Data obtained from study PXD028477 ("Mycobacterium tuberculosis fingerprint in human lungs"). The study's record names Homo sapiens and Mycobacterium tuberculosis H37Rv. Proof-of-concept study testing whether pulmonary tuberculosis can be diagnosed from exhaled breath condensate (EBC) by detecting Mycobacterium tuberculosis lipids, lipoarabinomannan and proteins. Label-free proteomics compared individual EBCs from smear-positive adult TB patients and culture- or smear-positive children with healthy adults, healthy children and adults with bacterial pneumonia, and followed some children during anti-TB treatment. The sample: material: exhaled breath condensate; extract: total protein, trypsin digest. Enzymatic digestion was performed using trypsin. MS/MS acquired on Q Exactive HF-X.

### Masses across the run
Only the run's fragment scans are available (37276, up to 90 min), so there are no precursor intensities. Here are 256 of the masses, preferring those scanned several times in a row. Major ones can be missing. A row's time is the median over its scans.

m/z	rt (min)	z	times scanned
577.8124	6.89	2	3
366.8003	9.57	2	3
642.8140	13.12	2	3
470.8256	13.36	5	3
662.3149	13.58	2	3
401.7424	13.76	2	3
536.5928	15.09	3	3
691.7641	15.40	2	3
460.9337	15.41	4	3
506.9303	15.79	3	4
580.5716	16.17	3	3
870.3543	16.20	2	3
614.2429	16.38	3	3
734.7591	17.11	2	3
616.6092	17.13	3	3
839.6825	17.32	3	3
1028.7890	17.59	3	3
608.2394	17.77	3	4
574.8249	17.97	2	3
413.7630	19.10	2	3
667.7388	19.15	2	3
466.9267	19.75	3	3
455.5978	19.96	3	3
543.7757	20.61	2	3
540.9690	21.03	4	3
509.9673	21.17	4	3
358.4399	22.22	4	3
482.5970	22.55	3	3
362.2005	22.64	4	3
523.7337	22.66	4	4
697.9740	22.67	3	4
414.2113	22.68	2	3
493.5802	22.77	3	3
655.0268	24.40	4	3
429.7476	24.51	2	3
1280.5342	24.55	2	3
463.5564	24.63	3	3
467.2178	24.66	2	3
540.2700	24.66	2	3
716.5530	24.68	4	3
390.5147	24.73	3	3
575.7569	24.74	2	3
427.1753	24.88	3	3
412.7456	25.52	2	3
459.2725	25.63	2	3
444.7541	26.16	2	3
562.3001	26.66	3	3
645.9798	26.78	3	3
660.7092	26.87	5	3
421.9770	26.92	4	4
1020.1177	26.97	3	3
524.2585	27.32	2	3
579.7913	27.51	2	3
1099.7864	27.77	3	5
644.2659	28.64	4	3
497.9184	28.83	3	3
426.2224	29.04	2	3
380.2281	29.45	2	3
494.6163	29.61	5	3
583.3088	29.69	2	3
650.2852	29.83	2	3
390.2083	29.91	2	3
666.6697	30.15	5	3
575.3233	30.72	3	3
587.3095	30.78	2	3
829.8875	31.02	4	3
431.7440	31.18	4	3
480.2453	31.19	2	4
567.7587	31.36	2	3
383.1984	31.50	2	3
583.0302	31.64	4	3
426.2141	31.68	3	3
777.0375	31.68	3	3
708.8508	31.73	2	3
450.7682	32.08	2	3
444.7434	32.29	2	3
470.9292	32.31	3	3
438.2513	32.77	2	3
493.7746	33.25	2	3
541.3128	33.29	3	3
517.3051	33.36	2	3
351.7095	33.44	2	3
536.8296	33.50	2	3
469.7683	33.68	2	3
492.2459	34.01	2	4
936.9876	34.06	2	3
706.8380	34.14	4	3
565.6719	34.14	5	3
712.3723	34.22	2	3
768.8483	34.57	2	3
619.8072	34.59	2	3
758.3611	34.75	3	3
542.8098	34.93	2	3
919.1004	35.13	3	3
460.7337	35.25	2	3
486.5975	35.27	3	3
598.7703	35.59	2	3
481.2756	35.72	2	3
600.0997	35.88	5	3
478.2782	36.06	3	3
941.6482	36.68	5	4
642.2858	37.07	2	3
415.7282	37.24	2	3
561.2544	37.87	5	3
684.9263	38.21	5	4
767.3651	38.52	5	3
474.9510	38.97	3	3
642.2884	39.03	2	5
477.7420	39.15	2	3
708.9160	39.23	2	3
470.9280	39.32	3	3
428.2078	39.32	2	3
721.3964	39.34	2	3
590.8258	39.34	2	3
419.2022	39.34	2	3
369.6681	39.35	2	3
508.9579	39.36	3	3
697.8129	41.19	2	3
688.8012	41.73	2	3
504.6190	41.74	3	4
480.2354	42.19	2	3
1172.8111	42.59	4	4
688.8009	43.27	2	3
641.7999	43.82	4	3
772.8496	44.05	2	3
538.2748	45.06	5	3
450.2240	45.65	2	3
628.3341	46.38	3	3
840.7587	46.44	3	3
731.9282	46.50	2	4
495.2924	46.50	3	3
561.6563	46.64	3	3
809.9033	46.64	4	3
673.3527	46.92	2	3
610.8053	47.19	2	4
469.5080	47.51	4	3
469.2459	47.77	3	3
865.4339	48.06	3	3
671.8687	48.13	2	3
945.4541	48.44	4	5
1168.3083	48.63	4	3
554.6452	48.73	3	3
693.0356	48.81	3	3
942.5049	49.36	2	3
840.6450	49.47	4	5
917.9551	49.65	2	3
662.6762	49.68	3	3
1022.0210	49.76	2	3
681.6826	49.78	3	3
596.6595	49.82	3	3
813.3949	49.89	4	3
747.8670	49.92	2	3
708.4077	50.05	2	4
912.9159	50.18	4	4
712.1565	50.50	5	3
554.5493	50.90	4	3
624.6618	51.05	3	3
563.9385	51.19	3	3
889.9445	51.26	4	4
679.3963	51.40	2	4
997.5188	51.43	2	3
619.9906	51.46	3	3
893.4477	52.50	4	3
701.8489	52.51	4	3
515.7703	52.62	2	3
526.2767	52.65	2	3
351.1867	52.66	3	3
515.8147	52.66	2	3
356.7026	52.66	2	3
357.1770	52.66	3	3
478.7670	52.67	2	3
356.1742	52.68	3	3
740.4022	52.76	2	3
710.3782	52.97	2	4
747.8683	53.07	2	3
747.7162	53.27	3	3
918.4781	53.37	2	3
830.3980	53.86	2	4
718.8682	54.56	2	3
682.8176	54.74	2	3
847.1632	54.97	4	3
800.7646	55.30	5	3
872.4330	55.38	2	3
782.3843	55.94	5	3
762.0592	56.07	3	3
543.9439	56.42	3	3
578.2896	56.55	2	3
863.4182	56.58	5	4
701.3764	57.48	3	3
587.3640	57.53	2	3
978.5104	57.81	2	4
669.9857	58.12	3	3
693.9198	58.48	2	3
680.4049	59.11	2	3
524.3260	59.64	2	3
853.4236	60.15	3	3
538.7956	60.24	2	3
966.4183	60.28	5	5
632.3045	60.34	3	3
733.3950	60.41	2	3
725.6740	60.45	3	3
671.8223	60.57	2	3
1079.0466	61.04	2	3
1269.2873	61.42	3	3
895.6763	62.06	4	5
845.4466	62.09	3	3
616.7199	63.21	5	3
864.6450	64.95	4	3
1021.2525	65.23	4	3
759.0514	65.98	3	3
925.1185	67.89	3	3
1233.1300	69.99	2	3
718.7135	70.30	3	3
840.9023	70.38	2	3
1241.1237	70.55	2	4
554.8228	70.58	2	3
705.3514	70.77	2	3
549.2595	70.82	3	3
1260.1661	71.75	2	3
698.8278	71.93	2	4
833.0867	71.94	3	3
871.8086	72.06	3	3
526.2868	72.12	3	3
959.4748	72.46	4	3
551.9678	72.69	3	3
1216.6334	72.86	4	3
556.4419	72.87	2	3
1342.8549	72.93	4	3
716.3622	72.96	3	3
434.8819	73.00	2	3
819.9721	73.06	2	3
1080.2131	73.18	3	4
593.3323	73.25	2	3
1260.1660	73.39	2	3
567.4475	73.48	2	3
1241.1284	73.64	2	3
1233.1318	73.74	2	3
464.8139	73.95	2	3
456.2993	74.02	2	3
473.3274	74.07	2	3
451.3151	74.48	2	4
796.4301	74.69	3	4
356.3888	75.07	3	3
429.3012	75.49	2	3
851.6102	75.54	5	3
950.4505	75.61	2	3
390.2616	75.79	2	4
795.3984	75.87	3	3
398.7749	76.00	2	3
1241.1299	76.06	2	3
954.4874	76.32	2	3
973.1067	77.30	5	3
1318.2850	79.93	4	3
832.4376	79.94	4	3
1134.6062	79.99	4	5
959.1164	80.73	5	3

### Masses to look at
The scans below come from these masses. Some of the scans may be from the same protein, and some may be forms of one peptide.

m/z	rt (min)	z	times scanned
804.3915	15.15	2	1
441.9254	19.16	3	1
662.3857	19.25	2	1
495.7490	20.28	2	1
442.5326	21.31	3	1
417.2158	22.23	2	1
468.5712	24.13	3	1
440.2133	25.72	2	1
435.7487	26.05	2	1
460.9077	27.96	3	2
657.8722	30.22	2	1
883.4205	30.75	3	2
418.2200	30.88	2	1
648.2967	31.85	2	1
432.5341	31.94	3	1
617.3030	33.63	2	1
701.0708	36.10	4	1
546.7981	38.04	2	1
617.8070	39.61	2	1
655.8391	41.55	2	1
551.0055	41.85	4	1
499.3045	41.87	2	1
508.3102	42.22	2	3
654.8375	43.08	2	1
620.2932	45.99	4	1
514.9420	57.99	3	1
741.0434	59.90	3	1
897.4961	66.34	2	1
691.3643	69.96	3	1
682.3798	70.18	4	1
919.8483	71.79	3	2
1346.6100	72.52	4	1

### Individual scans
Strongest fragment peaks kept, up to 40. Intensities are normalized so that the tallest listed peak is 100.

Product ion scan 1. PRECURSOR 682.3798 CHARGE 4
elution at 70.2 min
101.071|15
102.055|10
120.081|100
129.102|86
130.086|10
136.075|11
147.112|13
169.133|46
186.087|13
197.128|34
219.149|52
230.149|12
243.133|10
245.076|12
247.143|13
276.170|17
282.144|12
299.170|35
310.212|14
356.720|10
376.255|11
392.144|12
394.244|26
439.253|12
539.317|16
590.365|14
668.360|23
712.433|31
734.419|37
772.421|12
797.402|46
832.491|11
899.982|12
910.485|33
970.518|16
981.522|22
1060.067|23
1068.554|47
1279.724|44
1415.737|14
Proposed peptides:
1. QGLLPVLESFKVSFLSALEEYTKK | 99%
Source protein: Apolipoprotein A-I (APOA1, P02647)
Fragment matches: [(120.08, "Imm-F"), (129.10, "y1-H2O"), (1068.55, "y9"), (169.13, "internal-PV-CO"), (797.40, "y6"), (299.17, "b3"), (197.13, "internal-PV"), (910.49, "y7"), (394.24, "b4-H2O"), (1060.07, "y18++"), (668.36, "y5"), (981.52, "y8"), (276.17, "internal-FK"), (539.32, "y4"), (101.07, "a1"), (1415.74, "y12"), (310.21, "internal-LPV"), (590.37, "b6-H2O"), (186.09, "b2"), (147.11, "y1"), (439.25, "internal-PVLE"), (282.14, "b3-NH3"), (772.42, "y20+++"), (230.15, "internal-TK"), (136.08, "Imm-Y"), (832.49, "b8-H2O"), (376.26, "y3"), (243.13, "internal-LE"), (102.06, "Imm-E"), (130.09, "y1-NH3")]

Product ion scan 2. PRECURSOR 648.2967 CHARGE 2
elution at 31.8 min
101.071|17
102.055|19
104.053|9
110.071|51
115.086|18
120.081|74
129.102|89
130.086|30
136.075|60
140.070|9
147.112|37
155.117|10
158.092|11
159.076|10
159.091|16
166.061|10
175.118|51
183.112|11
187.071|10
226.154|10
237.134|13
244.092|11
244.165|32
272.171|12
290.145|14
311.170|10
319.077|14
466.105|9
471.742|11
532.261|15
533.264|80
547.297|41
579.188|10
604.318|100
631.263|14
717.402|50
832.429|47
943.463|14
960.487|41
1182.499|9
Proposed peptides:
1. LC(+119.00)QDLGPGAFR | 90%
Fragment matches: [(604.32, "y6"), (120.08, "Imm-F"), (175.12, "y1"), (717.40, "y7"), (832.43, "y8"), (960.49, "y9"), (547.30, "y5"), (101.07, "Imm-Q"), (943.46, "y9-NH3"), (471.74, "y9-H2O++"), (158.09, "y1-NH3"), (244.09, "internal-QD"), (579.19, "b4"), (1182.50, "y10"), (466.11, "internal-C(+119.00)QD")]

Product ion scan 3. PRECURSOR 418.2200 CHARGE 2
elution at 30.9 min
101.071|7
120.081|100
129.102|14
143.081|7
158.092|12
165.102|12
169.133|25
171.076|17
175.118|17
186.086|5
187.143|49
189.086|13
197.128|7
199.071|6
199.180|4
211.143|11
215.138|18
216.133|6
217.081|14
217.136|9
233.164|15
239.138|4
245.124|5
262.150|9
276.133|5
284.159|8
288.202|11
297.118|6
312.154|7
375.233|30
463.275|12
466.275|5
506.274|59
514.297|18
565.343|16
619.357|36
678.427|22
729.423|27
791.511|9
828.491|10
Proposed peptides:
1. DTLMISR | 99%
Source protein: Immunoglobulin gamma-1 heavy chain (P0DOX5) (or a close relative)
Fragment matches: [(506.27, "y4"), (619.36, "y5"), (375.23, "y3"), (175.12, "y1"), (217.08, "b2"), (189.09, "a2"), (158.09, "y1-NH3"), (262.15, "y2"), (312.15, "b3-H2O"), (199.07, "b2-H2O"), (245.12, "y2-NH3")]

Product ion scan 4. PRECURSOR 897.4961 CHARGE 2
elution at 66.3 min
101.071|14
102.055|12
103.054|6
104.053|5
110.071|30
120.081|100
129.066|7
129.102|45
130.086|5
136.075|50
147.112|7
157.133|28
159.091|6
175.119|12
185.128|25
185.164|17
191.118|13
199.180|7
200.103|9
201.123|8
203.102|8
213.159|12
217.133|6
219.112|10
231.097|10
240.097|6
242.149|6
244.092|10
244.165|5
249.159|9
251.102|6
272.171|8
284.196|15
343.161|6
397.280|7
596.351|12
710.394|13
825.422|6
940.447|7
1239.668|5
Proposed peptides: unidentified

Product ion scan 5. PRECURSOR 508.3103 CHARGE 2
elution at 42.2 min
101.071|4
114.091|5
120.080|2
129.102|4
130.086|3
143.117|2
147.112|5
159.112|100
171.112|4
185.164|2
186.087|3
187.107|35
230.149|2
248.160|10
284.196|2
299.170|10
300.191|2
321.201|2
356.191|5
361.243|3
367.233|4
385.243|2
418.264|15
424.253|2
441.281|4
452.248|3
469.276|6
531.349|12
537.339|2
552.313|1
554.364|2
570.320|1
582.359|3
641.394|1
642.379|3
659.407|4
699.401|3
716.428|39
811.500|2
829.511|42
Proposed peptides:
1. SVLGQLGITK | 99%
Source protein: Alpha-1-antitrypsin (SERPINA1, P01009)
Fragment matches: [(159.11, "a2"), (829.51, "y8"), (716.43, "y7"), (187.11, "b2"), (418.26, "y4"), (531.35, "y5"), (299.17, "internal-LGQ"), (248.16, "y2"), (147.11, "y1"), (356.19, "internal-GQLG"), (659.41, "y6"), (129.10, "y1-H2O"), (171.11, "internal-LG"), (101.07, "Imm-Q"), (642.38, "y6-NH3"), (699.40, "y7-NH3"), (361.24, "y3"), (186.09, "internal-GQ"), (130.09, "y1-NH3"), (230.15, "y2-H2O"), (284.20, "internal-LGI"), (143.12, "internal-LG-CO"), (300.19, "b3"), (321.20, "y6-H2O++"), (811.50, "y8-H2O"), (385.24, "internal-LGIT"), (641.39, "y6-H2O")]

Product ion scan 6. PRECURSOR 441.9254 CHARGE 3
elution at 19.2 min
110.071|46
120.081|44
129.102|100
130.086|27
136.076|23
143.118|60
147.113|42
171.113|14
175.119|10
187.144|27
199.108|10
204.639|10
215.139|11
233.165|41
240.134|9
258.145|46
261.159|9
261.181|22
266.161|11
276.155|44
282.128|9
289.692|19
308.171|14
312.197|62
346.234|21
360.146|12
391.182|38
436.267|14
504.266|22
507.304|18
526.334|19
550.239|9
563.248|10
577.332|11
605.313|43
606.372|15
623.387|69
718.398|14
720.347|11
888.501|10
Proposed peptides:
1. AVHKAVLTIDEK | 99%
Source protein: Alpha-1-antitrypsin (SERPINA1, P01009)
Fragment matches: [(129.10, "y1-H2O"), (143.12, "a2"), (110.07, "Imm-H"), (258.15, "y2-H2O"), (276.16, "y2"), (605.31, "y5"), (147.11, "y1"), (391.18, "y3"), (187.14, "internal-LT-CO"), (130.09, "y1-NH3"), (504.27, "y4"), (507.30, "b5"), (606.37, "b6"), (436.27, "b4"), (718.40, "y6"), (308.17, "b3"), (171.11, "b2"), (577.33, "y10++"), (266.16, "internal-HK"), (215.14, "internal-LT"), (888.50, "y8")]

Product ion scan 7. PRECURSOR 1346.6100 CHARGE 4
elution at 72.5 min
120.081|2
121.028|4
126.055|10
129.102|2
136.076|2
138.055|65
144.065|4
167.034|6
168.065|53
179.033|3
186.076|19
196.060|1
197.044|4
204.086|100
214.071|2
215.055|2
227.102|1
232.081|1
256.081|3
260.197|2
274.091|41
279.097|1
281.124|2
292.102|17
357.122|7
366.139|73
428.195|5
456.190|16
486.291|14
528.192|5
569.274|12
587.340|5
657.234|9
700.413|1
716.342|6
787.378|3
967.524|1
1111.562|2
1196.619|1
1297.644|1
Proposed peptides: no reliable match

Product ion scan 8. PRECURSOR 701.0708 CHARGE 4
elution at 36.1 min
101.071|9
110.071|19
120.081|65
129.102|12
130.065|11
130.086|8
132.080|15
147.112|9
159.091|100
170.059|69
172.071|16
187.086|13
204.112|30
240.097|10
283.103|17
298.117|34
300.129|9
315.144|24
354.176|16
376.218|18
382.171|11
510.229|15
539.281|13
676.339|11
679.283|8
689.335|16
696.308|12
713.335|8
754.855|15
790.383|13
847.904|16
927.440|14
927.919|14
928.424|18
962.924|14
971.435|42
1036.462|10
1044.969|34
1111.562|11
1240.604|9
Proposed peptides:
1. WQQGNVFSC(+57.02)SVMHEALHNHYTQK | 99%
Source protein: Immunoglobulin gamma-1 heavy chain (P0DOX5) (or a close relative)
Fragment matches: [(159.09, "Imm-W"), (120.08, "Imm-F"), (971.44, "y16++"), (298.12, "b2-NH3"), (1044.97, "y17++"), (315.14, "b2"), (110.07, "Imm-H"), (928.42, "y15++ iso1"), (376.22, "y3"), (172.07, "internal-GN"), (847.90, "y14++"), (689.34, "y11++"), (754.86, "y12++"), (927.44, "y7"), (927.92, "y15++"), (962.92, "y16-NH3++"), (790.38, "y6"), (539.28, "y4"), (129.10, "y1-H2O"), (696.31, "b6-NH3"), (1111.56, "y9"), (676.34, "y5"), (1036.46, "y17-NH3++"), (147.11, "y1"), (300.13, "internal-QGN"), (1240.60, "y10"), (101.07, "Imm-Q"), (713.34, "b6"), (130.09, "y1-NH3")]

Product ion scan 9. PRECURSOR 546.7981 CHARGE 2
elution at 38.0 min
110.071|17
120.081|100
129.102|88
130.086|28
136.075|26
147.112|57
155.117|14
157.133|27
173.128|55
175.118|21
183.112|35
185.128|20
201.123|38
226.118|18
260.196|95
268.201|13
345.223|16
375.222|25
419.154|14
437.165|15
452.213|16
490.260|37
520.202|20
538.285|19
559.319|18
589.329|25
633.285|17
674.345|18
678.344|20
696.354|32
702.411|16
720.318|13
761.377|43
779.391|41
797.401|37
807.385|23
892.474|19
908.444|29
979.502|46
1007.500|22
Proposed peptides:
1. LSIT(-18.01)GTYDLK | 65%
2. LSITGT(-18.01)YDLK | 20%
Same sequence; the site is what is uncertain.
Source protein: Alpha-1-antitrypsin (SERPINA1, P01009)
Fragment matches for the leading candidate: [(260.20, "y2"), (129.10, "y1-H2O"), (147.11, "y1"), (173.13, "a2"), (979.50, "y9"), (761.38, "y7-H2O"), (779.39, "y7"), (201.12, "b2"), (490.26, "y9++"), (183.11, "b2-H2O"), (696.35, "y6"), (130.09, "y1-NH3"), (136.08, "Imm-Y"), (375.22, "y3"), (678.34, "y6-H2O"), (892.47, "y8"), (538.29, "y4"), (437.17, "internal-GTYD")]

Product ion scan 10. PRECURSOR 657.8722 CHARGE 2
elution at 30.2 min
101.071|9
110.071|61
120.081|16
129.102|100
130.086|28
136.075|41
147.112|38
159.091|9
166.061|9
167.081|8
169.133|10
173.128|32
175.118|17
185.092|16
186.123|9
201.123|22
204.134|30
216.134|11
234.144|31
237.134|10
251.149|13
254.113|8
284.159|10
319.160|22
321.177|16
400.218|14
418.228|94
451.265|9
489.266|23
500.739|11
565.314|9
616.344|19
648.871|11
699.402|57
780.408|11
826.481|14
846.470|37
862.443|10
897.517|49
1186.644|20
Proposed peptides:
1. KGPSVFPLAPSSK | 99%
Source protein: Immunoglobulin gamma-1 heavy chain (P0DOX5) (or a close relative)
Fragment matches: [(129.10, "y1-H2O"), (418.23, "y4"), (699.40, "y7"), (897.52, "b9"), (147.11, "y1"), (846.47, "y8"), (234.14, "y2"), (130.09, "y1-NH3"), (489.27, "y5"), (1186.64, "y12"), (616.34, "b6"), (321.18, "y3"), (120.08, "Imm-F"), (185.09, "internal-PS"), (826.48, "b8"), (400.22, "y4-H2O"), (216.13, "y2-H2O"), (648.87, "precursor-H2O++"), (284.16, "internal-PSV"), (565.31, "y11++"), (451.27, "b5-H2O"), (186.12, "b2"), (167.08, "internal-PS-H2O")]

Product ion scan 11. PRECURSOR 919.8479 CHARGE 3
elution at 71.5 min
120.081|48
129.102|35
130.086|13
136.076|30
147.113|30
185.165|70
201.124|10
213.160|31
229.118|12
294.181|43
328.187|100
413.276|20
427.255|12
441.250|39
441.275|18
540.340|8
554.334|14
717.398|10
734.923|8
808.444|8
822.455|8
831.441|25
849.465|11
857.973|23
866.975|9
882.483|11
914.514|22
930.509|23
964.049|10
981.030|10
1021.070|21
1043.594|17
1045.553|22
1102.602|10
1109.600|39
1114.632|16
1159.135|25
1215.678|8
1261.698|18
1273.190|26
Proposed peptides:
1. IVDLVKELDRDTVFALVNYIFFK | 99%
Source protein: Alpha-1-antitrypsin (SERPINA1, P01009)
Fragment matches: [(328.19, "b3"), (185.17, "a2"), (120.08, "Imm-F"), (294.18, "y2"), (1109.60, "y18++"), (441.25, "y3"), (129.10, "y1-H2O"), (213.16, "b2"), (136.08, "Imm-Y"), (147.11, "y1"), (1273.19, "y21++"), (831.44, "y6"), (1159.14, "b20++"), (930.51, "y7"), (857.97, "b15++"), (914.51, "b16++"), (1045.55, "y17++"), (1021.07, "b18++"), (413.28, "a4"), (1261.70, "y10"), (441.28, "b4"), (1043.59, "y8"), (1114.63, "y9"), (554.33, "y4"), (130.09, "y1-NH3"), (229.12, "internal-DL"), (427.26, "internal-VDLV"), (849.47, "b15-NH3++"), (964.05, "b17++"), (1102.60, "b19++"), (981.03, "y16++"), (201.12, "internal-TV"), (717.40, "y5"), (866.98, "y14++"), (540.34, "b5"), (822.46, "b14++"), (1215.68, "y20++")]

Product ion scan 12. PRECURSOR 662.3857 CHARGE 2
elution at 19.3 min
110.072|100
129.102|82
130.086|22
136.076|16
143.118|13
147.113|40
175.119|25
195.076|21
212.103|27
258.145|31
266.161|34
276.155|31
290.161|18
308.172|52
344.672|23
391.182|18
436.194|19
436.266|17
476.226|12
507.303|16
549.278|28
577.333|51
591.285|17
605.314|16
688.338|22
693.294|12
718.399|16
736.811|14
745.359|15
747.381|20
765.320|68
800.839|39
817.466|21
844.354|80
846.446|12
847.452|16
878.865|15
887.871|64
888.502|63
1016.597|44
Same neutral mass as scan 6, at another charge and at about the same time. Shared peaks include that scan's b5, y1, y2, y3, y5, y6, y8 and y10++.
Proposed peptides:
1. AVHKAVLTIDEK | 99%
Source protein: Alpha-1-antitrypsin (SERPINA1, P01009)
Fragment matches: [(110.07, "Imm-H"), (129.10, "y1-H2O"), (888.50, "y8"), (308.17, "b3"), (577.33, "y10++"), (1016.60, "y9"), (147.11, "y1"), (266.16, "internal-HK"), (276.16, "y2"), (258.15, "y2-H2O"), (130.09, "y1-NH3"), (817.47, "y7"), (290.16, "b3-H2O"), (391.18, "y3"), (436.27, "b4"), (718.40, "y6"), (507.30, "b5"), (605.31, "y5"), (143.12, "a2")]

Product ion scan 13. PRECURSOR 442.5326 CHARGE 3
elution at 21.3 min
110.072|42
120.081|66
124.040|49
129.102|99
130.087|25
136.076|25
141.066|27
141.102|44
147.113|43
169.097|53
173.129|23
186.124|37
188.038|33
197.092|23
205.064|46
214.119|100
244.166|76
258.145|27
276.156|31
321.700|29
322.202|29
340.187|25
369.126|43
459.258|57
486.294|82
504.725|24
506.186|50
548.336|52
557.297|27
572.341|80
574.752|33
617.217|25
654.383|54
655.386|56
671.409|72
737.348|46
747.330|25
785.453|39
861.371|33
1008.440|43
Proposed peptides:
1. LGM(+15.99)FNIQHC(+119.00)K | 90%
Source protein: Alpha-1-antitrypsin (SERPINA1, P01009)
Fragment matches: [(129.10, "y1-H2O"), (120.08, "Imm-F"), (506.19, "y3"), (147.11, "y1"), (369.13, "y2"), (1008.44, "y7"), (110.07, "Imm-H"), (861.37, "y6"), (747.33, "y5"), (617.22, "y4-NH3"), (130.09, "y1-NH3"), (504.73, "y7++")]

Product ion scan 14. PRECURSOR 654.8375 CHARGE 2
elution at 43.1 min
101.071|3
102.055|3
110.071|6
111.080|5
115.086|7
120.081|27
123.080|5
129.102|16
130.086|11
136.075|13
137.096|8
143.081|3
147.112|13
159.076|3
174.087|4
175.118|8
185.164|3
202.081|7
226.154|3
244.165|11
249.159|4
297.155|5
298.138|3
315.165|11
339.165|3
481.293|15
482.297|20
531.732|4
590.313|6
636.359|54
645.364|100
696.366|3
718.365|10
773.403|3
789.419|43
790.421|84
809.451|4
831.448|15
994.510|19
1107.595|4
Proposed peptides:
1. NSLYLQM(+15.99)NS(-18.01)LK | 85%
Source protein: Immunoglobulin heavy variable 3-72 (IGHV3-72, A0A0B4J1Y9)
Fragment matches: [(994.51, "y8"), (129.10, "y1-H2O"), (831.45, "y7"), (136.08, "Imm-Y"), (147.11, "y1"), (315.17, "b3"), (130.09, "y1-NH3"), (718.37, "y6"), (202.08, "b2"), (297.16, "b3-H2O"), (1107.60, "y9"), (174.09, "a2"), (101.07, "Imm-Q"), (298.14, "b3-NH3")]

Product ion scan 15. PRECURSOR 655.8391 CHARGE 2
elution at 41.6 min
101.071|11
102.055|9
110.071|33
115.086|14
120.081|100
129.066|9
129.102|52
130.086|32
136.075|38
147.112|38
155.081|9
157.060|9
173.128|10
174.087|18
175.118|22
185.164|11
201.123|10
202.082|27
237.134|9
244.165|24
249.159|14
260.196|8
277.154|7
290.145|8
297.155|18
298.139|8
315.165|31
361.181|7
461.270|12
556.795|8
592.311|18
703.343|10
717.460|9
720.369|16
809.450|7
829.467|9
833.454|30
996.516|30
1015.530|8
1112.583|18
Against scan 14, the neutral mass is about 2.00 Da heavier. The peaks in common include that scan's b2, b3 and y1. Moved by the same mass: that scan's y6 to 720.37, y7 to 833.45, y8 to 996.52.
Proposed peptides:
1. NSLYLQMNSLK | 99%
Source protein: Immunoglobulin heavy variable 3-72 (IGHV3-72, A0A0B4J1Y9)
Fragment matches: [(129.10, "y1-H2O"), (136.08, "Imm-Y"), (147.11, "y1"), (130.09, "y1-NH3"), (315.17, "b3"), (996.52, "y8"), (833.45, "y7"), (202.08, "b2"), (297.16, "b3-H2O"), (592.31, "y5"), (174.09, "a2"), (720.37, "y6"), (249.16, "internal-LY-CO"), (461.27, "y4"), (101.07, "Imm-Q"), (173.13, "internal-SL-CO"), (703.34, "y6-NH3"), (201.12, "internal-SL"), (260.20, "y2"), (298.14, "b3-NH3"), (277.15, "internal-LY")]

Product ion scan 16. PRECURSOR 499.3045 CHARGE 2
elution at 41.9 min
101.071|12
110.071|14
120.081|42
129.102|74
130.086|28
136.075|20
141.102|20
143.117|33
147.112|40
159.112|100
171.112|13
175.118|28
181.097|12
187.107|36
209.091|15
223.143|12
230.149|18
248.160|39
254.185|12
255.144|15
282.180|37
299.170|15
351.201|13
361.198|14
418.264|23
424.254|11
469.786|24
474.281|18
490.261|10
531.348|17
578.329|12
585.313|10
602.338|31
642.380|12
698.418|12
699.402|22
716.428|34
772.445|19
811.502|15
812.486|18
Proposed peptides: no confident match

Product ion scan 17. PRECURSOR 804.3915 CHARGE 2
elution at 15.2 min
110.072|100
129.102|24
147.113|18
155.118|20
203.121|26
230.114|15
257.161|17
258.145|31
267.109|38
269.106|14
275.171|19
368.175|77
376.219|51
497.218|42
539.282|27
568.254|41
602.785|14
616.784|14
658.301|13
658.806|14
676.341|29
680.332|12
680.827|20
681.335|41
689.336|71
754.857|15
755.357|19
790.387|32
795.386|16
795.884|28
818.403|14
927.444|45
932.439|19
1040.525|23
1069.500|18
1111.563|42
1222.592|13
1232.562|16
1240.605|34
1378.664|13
Against scan 8, the neutral mass is about 1193.49 Da lighter. Shared peaks include that scan's y4, y5, y6, y7, y9, y10, y11++ and y12++.
Proposed peptides:
1. VMHEALHNHYTQK | 99%
Source protein: Immunoglobulin gamma-1 heavy chain (P0DOX5) (or a close relative)
Fragment matches: [(110.07, "Imm-H"), (368.18, "b3"), (689.34, "y11++"), (376.22, "y3"), (927.44, "y7"), (1111.56, "y9"), (497.22, "b4"), (681.34, "b6"), (568.25, "b5"), (267.11, "internal-HE"), (1240.61, "y10"), (790.39, "y6"), (258.15, "y2-NH3"), (676.34, "y5"), (795.88, "precursor-NH3++"), (539.28, "y4"), (203.12, "a2"), (129.10, "y1-H2O"), (1040.53, "y8"), (680.83, "y11-NH3++"), (275.17, "y2"), (932.44, "b8"), (755.36, "y12++ iso1"), (1069.50, "b9"), (147.11, "y1"), (257.16, "y2-H2O"), (1232.56, "b10"), (795.39, "precursor-H2O++"), (230.11, "internal-TQ"), (754.86, "y12++"), (616.78, "b10++"), (658.81, "b11-H2O++ iso1"), (818.40, "b7"), (269.11, "internal-MH"), (658.30, "b11-H2O++"), (1222.59, "y10-H2O"), (680.33, "y11-H2O++")]

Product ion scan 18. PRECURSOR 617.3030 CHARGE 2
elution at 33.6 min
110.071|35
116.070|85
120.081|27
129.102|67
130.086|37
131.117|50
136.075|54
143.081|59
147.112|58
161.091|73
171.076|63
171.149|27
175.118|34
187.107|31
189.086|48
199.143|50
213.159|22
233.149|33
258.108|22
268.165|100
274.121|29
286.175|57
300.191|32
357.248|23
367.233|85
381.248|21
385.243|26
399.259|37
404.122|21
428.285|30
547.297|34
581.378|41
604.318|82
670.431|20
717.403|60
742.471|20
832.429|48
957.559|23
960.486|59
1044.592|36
Compared with scan 2, the neutral mass is about 61.99 Da lighter. Shared peaks include that scan's y1, y5, y6, y7, y8 and y9.
Proposed peptides:
1. LC(+57.02)QDLGPGAFR | 99%
Fragment matches: [(268.17, "internal-LGP"), (604.32, "y6"), (717.40, "y7"), (960.49, "y9"), (832.43, "y8"), (175.12, "y1"), (547.30, "y5"), (274.12, "b2"), (120.08, "Imm-F"), (404.12, "internal-C(+57.02)QD")]

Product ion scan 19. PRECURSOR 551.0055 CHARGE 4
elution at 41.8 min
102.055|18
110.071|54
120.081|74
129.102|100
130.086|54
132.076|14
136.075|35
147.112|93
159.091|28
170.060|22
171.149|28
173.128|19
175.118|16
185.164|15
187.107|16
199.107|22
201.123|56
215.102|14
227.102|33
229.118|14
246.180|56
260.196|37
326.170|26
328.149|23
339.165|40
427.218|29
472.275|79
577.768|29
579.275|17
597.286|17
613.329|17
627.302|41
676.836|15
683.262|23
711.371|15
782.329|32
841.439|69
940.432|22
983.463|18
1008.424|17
Proposed peptides:
1. TPEVTC(+119.00)VVVDVSHEDPEVK | 85%
Source protein: Immunoglobulin gamma-1 heavy chain (P0DOX5) (or a close relative)
Fragment matches: [(129.10, "y1-H2O"), (147.11, "y1"), (472.28, "y4"), (246.18, "y2"), (130.09, "y1-NH3"), (110.07, "Imm-H"), (627.30, "y11++"), (577.77, "y10++"), (427.22, "b4"), (326.17, "internal-PEV"), (328.15, "b3"), (940.43, "y8"), (199.11, "b2"), (102.06, "Imm-E"), (676.84, "y12++")]

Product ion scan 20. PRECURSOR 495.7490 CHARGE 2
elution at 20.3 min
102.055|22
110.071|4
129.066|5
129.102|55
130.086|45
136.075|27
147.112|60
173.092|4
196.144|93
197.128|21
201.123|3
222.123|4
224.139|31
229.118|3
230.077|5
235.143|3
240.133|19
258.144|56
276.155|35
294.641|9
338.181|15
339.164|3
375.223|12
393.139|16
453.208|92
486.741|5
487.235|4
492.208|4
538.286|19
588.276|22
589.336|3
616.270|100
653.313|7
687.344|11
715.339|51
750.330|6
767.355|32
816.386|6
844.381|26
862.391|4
Proposed peptides: no peptide assigned

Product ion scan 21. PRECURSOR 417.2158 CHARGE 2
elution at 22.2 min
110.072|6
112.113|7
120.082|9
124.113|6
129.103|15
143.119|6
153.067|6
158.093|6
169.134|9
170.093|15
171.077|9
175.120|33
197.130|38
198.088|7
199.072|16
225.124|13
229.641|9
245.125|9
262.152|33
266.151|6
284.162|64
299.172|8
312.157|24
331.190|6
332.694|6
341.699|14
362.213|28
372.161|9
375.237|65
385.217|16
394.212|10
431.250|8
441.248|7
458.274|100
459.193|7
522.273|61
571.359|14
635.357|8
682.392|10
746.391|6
Compared with scan 3, the neutral mass is about 2.01 Da lighter. Shared peaks include that scan's y1, y2 and y3.
Proposed peptides:
1. D(-18.01)TLM(+15.99)ISR | 50%
2. DT(-18.01)LM(+15.99)ISR | 40%
Same sequence; the site is what is uncertain.
Source protein: Immunoglobulin gamma-1 heavy chain (P0DOX5) (or a close relative)
Fragment matches for the leading candidate: [(458.27, "y4-CH4SO"), (375.24, "y3"), (284.16, "a3"), (522.27, "y4"), (262.15, "y2"), (175.12, "y1"), (312.16, "b3"), (199.07, "b2"), (385.22, "precursor-CH4SO++"), (571.36, "y5-CH4SO"), (171.08, "a2"), (245.13, "y2-NH3"), (635.36, "y5"), (459.19, "b4"), (158.09, "y1-NH3")]

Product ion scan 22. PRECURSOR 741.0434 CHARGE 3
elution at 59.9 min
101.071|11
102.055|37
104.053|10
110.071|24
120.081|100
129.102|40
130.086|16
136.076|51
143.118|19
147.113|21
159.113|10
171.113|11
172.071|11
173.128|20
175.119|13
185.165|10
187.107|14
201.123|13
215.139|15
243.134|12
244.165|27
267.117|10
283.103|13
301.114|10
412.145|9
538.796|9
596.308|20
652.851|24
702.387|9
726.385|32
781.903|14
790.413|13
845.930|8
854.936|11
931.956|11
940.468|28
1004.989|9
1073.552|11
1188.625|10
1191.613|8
Proposed peptides:
1. TLSLDLATSAASGM(+15.99)KVQGDPGGK with an M+1 precursor | 40%
2. TLSLDLATSAASGMKVQGDP(+15.99)GGK with an M+1 precursor | 10%
Same sequence; the site is what is uncertain.
Source protein: Protocadherin-12 (PCDH12, Q9NPG4), if the peptide is right
Fragment matches for the leading candidate: [(129.10, "y1-H2O"), (147.11, "y1"), (130.09, "y1-NH3"), (215.14, "b2"), (781.90, "b16++"), (187.11, "y2-NH3"), (101.07, "Imm-Q"), (931.96, "b19++"), (104.05, "Imm-M"), (1188.63, "b13"), (845.93, "b17++")]

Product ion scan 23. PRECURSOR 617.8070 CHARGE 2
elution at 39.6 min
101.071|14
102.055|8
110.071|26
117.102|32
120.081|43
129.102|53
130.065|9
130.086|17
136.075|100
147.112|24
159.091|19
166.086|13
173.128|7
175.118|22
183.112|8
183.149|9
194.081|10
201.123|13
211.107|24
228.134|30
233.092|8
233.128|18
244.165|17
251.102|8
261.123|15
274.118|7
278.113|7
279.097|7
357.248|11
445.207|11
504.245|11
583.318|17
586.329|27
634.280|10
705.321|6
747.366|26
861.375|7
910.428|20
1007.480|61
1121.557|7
Proposed peptides:
1. VQPYLD(-18.01)DFQK | 45%
2. VQPYLDD(-18.01)FQK | 45%
Same sequence; the site is what is uncertain.
Source protein: Apolipoprotein A-I (APOA1, P02647)
Fragment matches for the leading candidate: [(136.08, "Imm-Y"), (1007.48, "y8"), (129.10, "y1-H2O"), (120.08, "Imm-F"), (228.13, "b2"), (747.37, "y6"), (147.11, "y1"), (211.11, "b2-NH3"), (910.43, "y7"), (233.13, "internal-PY-CO"), (130.09, "y1-NH3"), (583.32, "b5-H2O"), (261.12, "internal-PY"), (101.07, "Imm-Q"), (504.25, "y8++"), (634.28, "y5")]

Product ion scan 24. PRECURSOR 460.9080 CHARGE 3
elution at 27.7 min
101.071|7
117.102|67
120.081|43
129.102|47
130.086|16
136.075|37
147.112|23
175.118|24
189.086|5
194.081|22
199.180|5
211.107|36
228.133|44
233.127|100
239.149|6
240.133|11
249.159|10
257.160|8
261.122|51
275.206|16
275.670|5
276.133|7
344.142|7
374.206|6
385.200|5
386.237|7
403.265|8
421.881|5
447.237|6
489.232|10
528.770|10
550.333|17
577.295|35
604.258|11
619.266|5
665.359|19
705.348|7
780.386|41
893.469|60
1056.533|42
Proposed peptides:
1. VQPYLDDFQKK | 99%
Source protein: Apolipoprotein A-I (APOA1, P02647)
Fragment matches: [(233.13, "internal-PY-CO"), (893.47, "y7"), (261.12, "internal-PY"), (129.10, "y1-H2O"), (228.13, "b2"), (120.08, "Imm-F"), (1056.53, "y8"), (780.39, "y6"), (136.08, "Imm-Y"), (211.11, "b2-NH3"), (577.30, "y9++"), (147.11, "y1"), (665.36, "y5"), (550.33, "y4"), (130.09, "y1-NH3"), (275.21, "y2"), (604.26, "internal-PYLDD"), (528.77, "y8++"), (489.23, "internal-PYLD"), (403.27, "y3"), (257.16, "internal-QK"), (101.07, "Imm-Q"), (276.13, "internal-FQ"), (386.24, "y3-NH3"), (344.14, "internal-LDD"), (447.24, "y7++"), (374.21, "internal-PYL"), (385.20, "y9+++"), (275.67, "y4++")]

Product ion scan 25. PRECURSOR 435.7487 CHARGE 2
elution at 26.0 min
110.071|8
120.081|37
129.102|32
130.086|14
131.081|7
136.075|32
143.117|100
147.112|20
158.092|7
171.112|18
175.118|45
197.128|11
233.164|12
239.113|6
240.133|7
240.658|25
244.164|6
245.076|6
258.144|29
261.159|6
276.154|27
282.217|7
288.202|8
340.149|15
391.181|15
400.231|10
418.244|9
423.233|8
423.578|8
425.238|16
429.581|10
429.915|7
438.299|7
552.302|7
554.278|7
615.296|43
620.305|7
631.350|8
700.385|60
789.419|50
Relative to scan 6, this peptide measures about 453.27 Da lighter. Recurring here: scan 6's b2, y1, y2 and y3.
Proposed peptides:
1. AVLT(-18.01)IDEK | 80%
Source protein: Alpha-1-antitrypsin (SERPINA1, P01009) (or a close relative), if the peptide is right
Fragment matches: [(143.12, "a2"), (700.39, "y6"), (129.10, "y1-H2O"), (258.14, "y2-H2O"), (276.15, "y2"), (147.11, "y1"), (171.11, "b2"), (425.24, "internal-LT(-18.01)ID"), (391.18, "y3"), (130.09, "y1-NH3"), (400.23, "y7++")]

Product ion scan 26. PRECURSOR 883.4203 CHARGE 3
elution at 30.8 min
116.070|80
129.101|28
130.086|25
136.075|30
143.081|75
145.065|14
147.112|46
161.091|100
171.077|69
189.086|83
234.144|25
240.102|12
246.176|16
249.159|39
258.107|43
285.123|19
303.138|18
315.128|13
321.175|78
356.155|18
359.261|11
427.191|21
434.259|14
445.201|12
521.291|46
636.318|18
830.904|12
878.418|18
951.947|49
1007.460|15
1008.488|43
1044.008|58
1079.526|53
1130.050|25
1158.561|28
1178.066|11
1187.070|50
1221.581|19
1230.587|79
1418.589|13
Proposed peptides: unassigned

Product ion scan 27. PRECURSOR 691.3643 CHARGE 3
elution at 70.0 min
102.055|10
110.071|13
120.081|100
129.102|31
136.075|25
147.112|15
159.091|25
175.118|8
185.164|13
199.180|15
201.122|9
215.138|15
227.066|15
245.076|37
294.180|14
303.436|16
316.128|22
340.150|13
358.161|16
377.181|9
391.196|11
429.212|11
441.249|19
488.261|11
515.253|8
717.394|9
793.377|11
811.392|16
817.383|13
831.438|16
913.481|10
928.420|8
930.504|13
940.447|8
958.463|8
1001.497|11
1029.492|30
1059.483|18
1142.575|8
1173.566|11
Proposed peptides:
1. ELDRD(-18.01)TVFALVNYIFFK | 30%
2. ELDRDT(-18.01)VFALVNYIFFK | 25%
3. ELD(-18.01)RDTVFALVNYIFFK | 20%
4. E(-18.01)LDRDTVFALVNYIFFK | 10%
Same sequence; the site is what is uncertain.
Source protein: Alpha-1-antitrypsin (SERPINA1, P01009)
Fragment matches for the leading candidate: [(120.08, "Imm-F"), (129.10, "y1-H2O"), (1029.49, "b9"), (136.08, "Imm-Y"), (441.25, "y3"), (831.44, "y6"), (811.39, "b7"), (358.16, "b3"), (215.14, "a2"), (147.11, "y1"), (294.18, "y2"), (930.50, "y7"), (340.15, "b3-H2O"), (793.38, "b7-H2O"), (391.20, "internal-NYI"), (1001.50, "a9"), (913.48, "y7-NH3"), (102.06, "a1"), (377.18, "internal-VNY"), (717.39, "y5"), (201.12, "internal-TV"), (1142.58, "b10"), (515.25, "b9++"), (958.46, "b8"), (940.45, "b8-H2O")]

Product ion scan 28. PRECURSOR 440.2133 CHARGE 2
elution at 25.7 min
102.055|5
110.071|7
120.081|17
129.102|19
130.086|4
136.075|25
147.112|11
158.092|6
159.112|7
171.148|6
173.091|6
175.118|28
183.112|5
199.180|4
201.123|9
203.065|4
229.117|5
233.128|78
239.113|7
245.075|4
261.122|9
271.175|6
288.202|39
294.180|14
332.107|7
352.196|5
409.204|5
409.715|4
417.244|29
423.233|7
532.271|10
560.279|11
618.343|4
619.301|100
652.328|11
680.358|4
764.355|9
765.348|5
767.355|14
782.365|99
Proposed peptides:
1. PYSDELR | 99%
Source protein: Apolipoprotein A-I (APOA1, P02647)
Fragment matches: [(619.30, "y5"), (782.37, "y6"), (233.13, "a2"), (288.20, "y2"), (417.24, "y3"), (175.12, "y1"), (136.08, "Imm-Y"), (532.27, "y4"), (261.12, "b2"), (764.36, "y6-H2O"), (332.11, "internal-SDE"), (158.09, "y1-NH3"), (271.18, "y2-NH3"), (102.06, "Imm-E"), (245.08, "internal-DE"), (203.07, "internal-SD")]

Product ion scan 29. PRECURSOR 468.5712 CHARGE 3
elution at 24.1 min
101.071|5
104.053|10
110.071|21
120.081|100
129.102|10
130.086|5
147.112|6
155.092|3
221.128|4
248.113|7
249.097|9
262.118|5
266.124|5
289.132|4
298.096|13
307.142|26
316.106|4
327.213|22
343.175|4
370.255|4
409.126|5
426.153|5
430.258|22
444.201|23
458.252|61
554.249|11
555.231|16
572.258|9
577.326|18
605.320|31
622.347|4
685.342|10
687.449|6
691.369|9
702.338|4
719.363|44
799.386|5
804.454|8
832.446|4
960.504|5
Proposed peptides:
1. RLGMFNIQHC(+57.02)K | 99%
Source protein: Alpha-1-antitrypsin (SERPINA1, P01009)
Fragment matches: [(120.08, "Imm-F"), (458.25, "b4"), (719.36, "b6"), (605.32, "b5"), (307.14, "y2"), (444.20, "y3"), (430.26, "a4"), (327.21, "b3"), (110.07, "Imm-H"), (577.33, "a5"), (555.23, "y4-NH3"), (298.10, "internal-HC(+57.02)"), (554.25, "y4-H2O"), (129.10, "y1-H2O"), (685.34, "y5"), (104.05, "Imm-M"), (691.37, "a6"), (572.26, "y4"), (804.45, "a7"), (147.11, "y1"), (101.07, "Imm-Q"), (262.12, "internal-FN"), (130.09, "y1-NH3"), (799.39, "y6"), (266.12, "internal-QH"), (426.15, "internal-QHC(+57.02)"), (960.50, "b8"), (832.45, "b7"), (289.13, "y2-H2O"), (702.34, "b6-NH3"), (343.18, "y5++")]

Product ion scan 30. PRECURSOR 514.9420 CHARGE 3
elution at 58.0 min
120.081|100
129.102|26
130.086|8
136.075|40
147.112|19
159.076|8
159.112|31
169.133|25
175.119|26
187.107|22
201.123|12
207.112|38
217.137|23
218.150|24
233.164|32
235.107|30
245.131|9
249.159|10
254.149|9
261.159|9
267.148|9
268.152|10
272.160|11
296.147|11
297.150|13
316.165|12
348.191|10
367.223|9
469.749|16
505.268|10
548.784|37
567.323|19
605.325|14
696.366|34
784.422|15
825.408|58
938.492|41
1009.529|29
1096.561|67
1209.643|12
Proposed peptides:
1. VSFLSALEEYT(+27.99)KK | 85%
Source protein: Apolipoprotein A-I (APOA1, P02647)
Fragment matches: [(120.08, "Imm-F"), (1096.56, "y9"), (825.41, "y6"), (938.49, "y7"), (136.08, "Imm-Y"), (548.78, "y9++"), (696.37, "y5"), (159.11, "a2"), (1009.53, "y8"), (129.10, "y1-H2O"), (187.11, "b2"), (147.11, "y1"), (567.32, "y4"), (469.75, "y7++"), (605.33, "b6"), (316.17, "b3-H2O"), (201.12, "internal-LS"), (1209.64, "y10"), (505.27, "y8++"), (159.08, "internal-SA"), (130.09, "y1-NH3")]

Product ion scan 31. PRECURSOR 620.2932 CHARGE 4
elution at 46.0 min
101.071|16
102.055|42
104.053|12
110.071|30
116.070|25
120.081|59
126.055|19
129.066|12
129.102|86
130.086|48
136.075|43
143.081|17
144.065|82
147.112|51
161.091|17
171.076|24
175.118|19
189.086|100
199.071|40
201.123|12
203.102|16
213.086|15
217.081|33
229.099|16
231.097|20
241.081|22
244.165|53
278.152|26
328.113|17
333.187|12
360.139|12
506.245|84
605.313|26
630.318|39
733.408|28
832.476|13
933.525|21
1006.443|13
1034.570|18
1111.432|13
Proposed peptides:
1. DTEEEDFHVDQVTTVKVPMMK | 90%
Source protein: Alpha-1-antitrypsin (SERPINA1, P01009)
Fragment matches: [(189.09, "a2"), (129.10, "y1-H2O"), (506.25, "y4"), (120.08, "Imm-F"), (147.11, "y1"), (130.09, "y1-NH3"), (102.06, "Imm-E"), (199.07, "b2-H2O"), (217.08, "b2"), (110.07, "Imm-H"), (733.41, "y6"), (278.15, "y2"), (605.31, "y5"), (933.53, "y8"), (231.10, "internal-TE"), (1034.57, "y9"), (328.11, "b3-H2O"), (101.07, "Imm-Q"), (229.10, "internal-PM"), (203.10, "internal-TT"), (213.09, "internal-TE-H2O"), (832.48, "y7"), (201.12, "internal-VT"), (104.05, "Imm-M"), (360.14, "internal-TEE")]

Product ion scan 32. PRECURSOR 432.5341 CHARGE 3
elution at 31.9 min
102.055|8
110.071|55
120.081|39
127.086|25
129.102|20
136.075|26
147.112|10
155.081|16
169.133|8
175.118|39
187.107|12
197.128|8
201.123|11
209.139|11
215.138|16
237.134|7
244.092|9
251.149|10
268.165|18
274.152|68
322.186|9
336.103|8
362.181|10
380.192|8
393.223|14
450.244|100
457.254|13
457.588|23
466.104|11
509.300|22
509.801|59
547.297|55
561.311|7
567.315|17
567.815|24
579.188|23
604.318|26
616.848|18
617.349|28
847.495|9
The same neutral mass as scan 2, at another charge and at about the same time. The peaks in common include that scan's b4, y1, y5 and y6.
Proposed peptides:
1. LC(+119.00)QDLGPGAFR | 90%
Fragment matches: [(450.24, "y4"), (274.15, "y5++"), (547.30, "y5"), (120.08, "Imm-F"), (175.12, "y1"), (604.32, "y6"), (127.09, "internal-GP-CO"), (579.19, "b4"), (268.17, "internal-LGP"), (155.08, "internal-GP"), (393.22, "y3"), (466.10, "internal-C(+119.00)QD"), (322.19, "y2"), (244.09, "internal-QD"), (336.10, "b2")]

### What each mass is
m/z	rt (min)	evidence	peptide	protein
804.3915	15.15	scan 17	VMHEALHNHYTQK	Immunoglobulin gamma-1 heavy chain (P0DOX5) (or a close relative)
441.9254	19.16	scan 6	AVHKAVLTIDEK	SERPINA1
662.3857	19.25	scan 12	AVHKAVLTIDEK	SERPINA1
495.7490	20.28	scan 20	no label	-
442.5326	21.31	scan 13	LGM(+15.99)FNIQHC(+119.00)K	SERPINA1
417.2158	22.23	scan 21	D(-18.01)TLM(+15.99)ISR (site uncertain)	Immunoglobulin gamma-1 heavy chain (P0DOX5) (or a close relative)
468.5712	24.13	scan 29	RLGMFNIQHC(+57.02)K	SERPINA1
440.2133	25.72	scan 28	PYSDELR	APOA1
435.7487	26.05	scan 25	AVLT(-18.01)IDEK (uncertain)	SERPINA1 (or a close relative), if the peptide is right
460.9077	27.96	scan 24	VQPYLDDFQKK	APOA1
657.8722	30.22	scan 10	KGPSVFPLAPSSK	Immunoglobulin gamma-1 heavy chain (P0DOX5) (or a close relative)
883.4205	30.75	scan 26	no label	-
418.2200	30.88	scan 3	DTLMISR	Immunoglobulin gamma-1 heavy chain (P0DOX5) (or a close relative)
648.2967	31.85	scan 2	LC(+119.00)QDLGPGAFR	-
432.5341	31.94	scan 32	LC(+119.00)QDLGPGAFR	-
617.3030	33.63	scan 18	LC(+57.02)QDLGPGAFR	-
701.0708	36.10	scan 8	WQQGNVFSC(+57.02)SVMHEALHNHYTQK	Immunoglobulin gamma-1 heavy chain (P0DOX5) (or a close relative)
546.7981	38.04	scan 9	LSIT(-18.01)GTYDLK (site uncertain)	SERPINA1
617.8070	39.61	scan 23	VQPYLD(-18.01)DFQK (site uncertain)	APOA1
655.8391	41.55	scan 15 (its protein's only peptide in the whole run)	NSLYLQMNSLK	IGHV3-72 (rests on one peptide)
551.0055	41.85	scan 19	TPEVTC(+119.00)VVVDVSHEDPEVK	Immunoglobulin gamma-1 heavy chain (P0DOX5) (or a close relative)
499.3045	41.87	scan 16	no label	-
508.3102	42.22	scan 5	SVLGQLGITK	SERPINA1
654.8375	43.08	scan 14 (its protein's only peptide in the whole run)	NSLYLQM(+15.99)NS(-18.01)LK	IGHV3-72 (rests on one peptide)
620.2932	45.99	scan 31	DTEEEDFHVDQVTTVKVPMMK	SERPINA1
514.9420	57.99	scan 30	VSFLSALEEYT(+27.99)KK	APOA1
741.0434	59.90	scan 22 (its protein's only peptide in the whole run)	TLSLDLATSAASGM(+15.99)KVQGDPGGK with an M+1 precursor (only a guess)	PCDH12, if the peptide is right (rests on one peptide)
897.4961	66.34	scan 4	no label	-
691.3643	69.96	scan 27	ELDRD(-18.01)TVFALVNYIFFK (site uncertain)	SERPINA1
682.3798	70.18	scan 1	QGLLPVLESFKVSFLSALEEYTKK	APOA1
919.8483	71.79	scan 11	IVDLVKELDRDTVFALVNYIFFK	SERPINA1
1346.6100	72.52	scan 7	no label	-

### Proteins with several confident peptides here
- Scans 1, 23, 24, 28 and 30: 5 peptides of Apolipoprotein A-I (APOA1, P02647). These scans cover residues 121-131, 189-195 and 240-263 of its 267 residues.
- Scans 3, 8, 10, 17, 19 and 21: 5 peptides of Immunoglobulin gamma-1 heavy chain (P0DOX5). These scans cover residues 123-135, 251-276 and 419-441 of its 449 residues. Each could also come from a close relative.
- Scans 5, 6, 9, 11, 12, 13, 27, 29 and 31: 8 peptides of Alpha-1-antitrypsin (SERPINA1, P01009). These scans cover residues 193-215, 226-257, 315-334 and 356-367 of its 418 residues. Scan 25 may belong here too.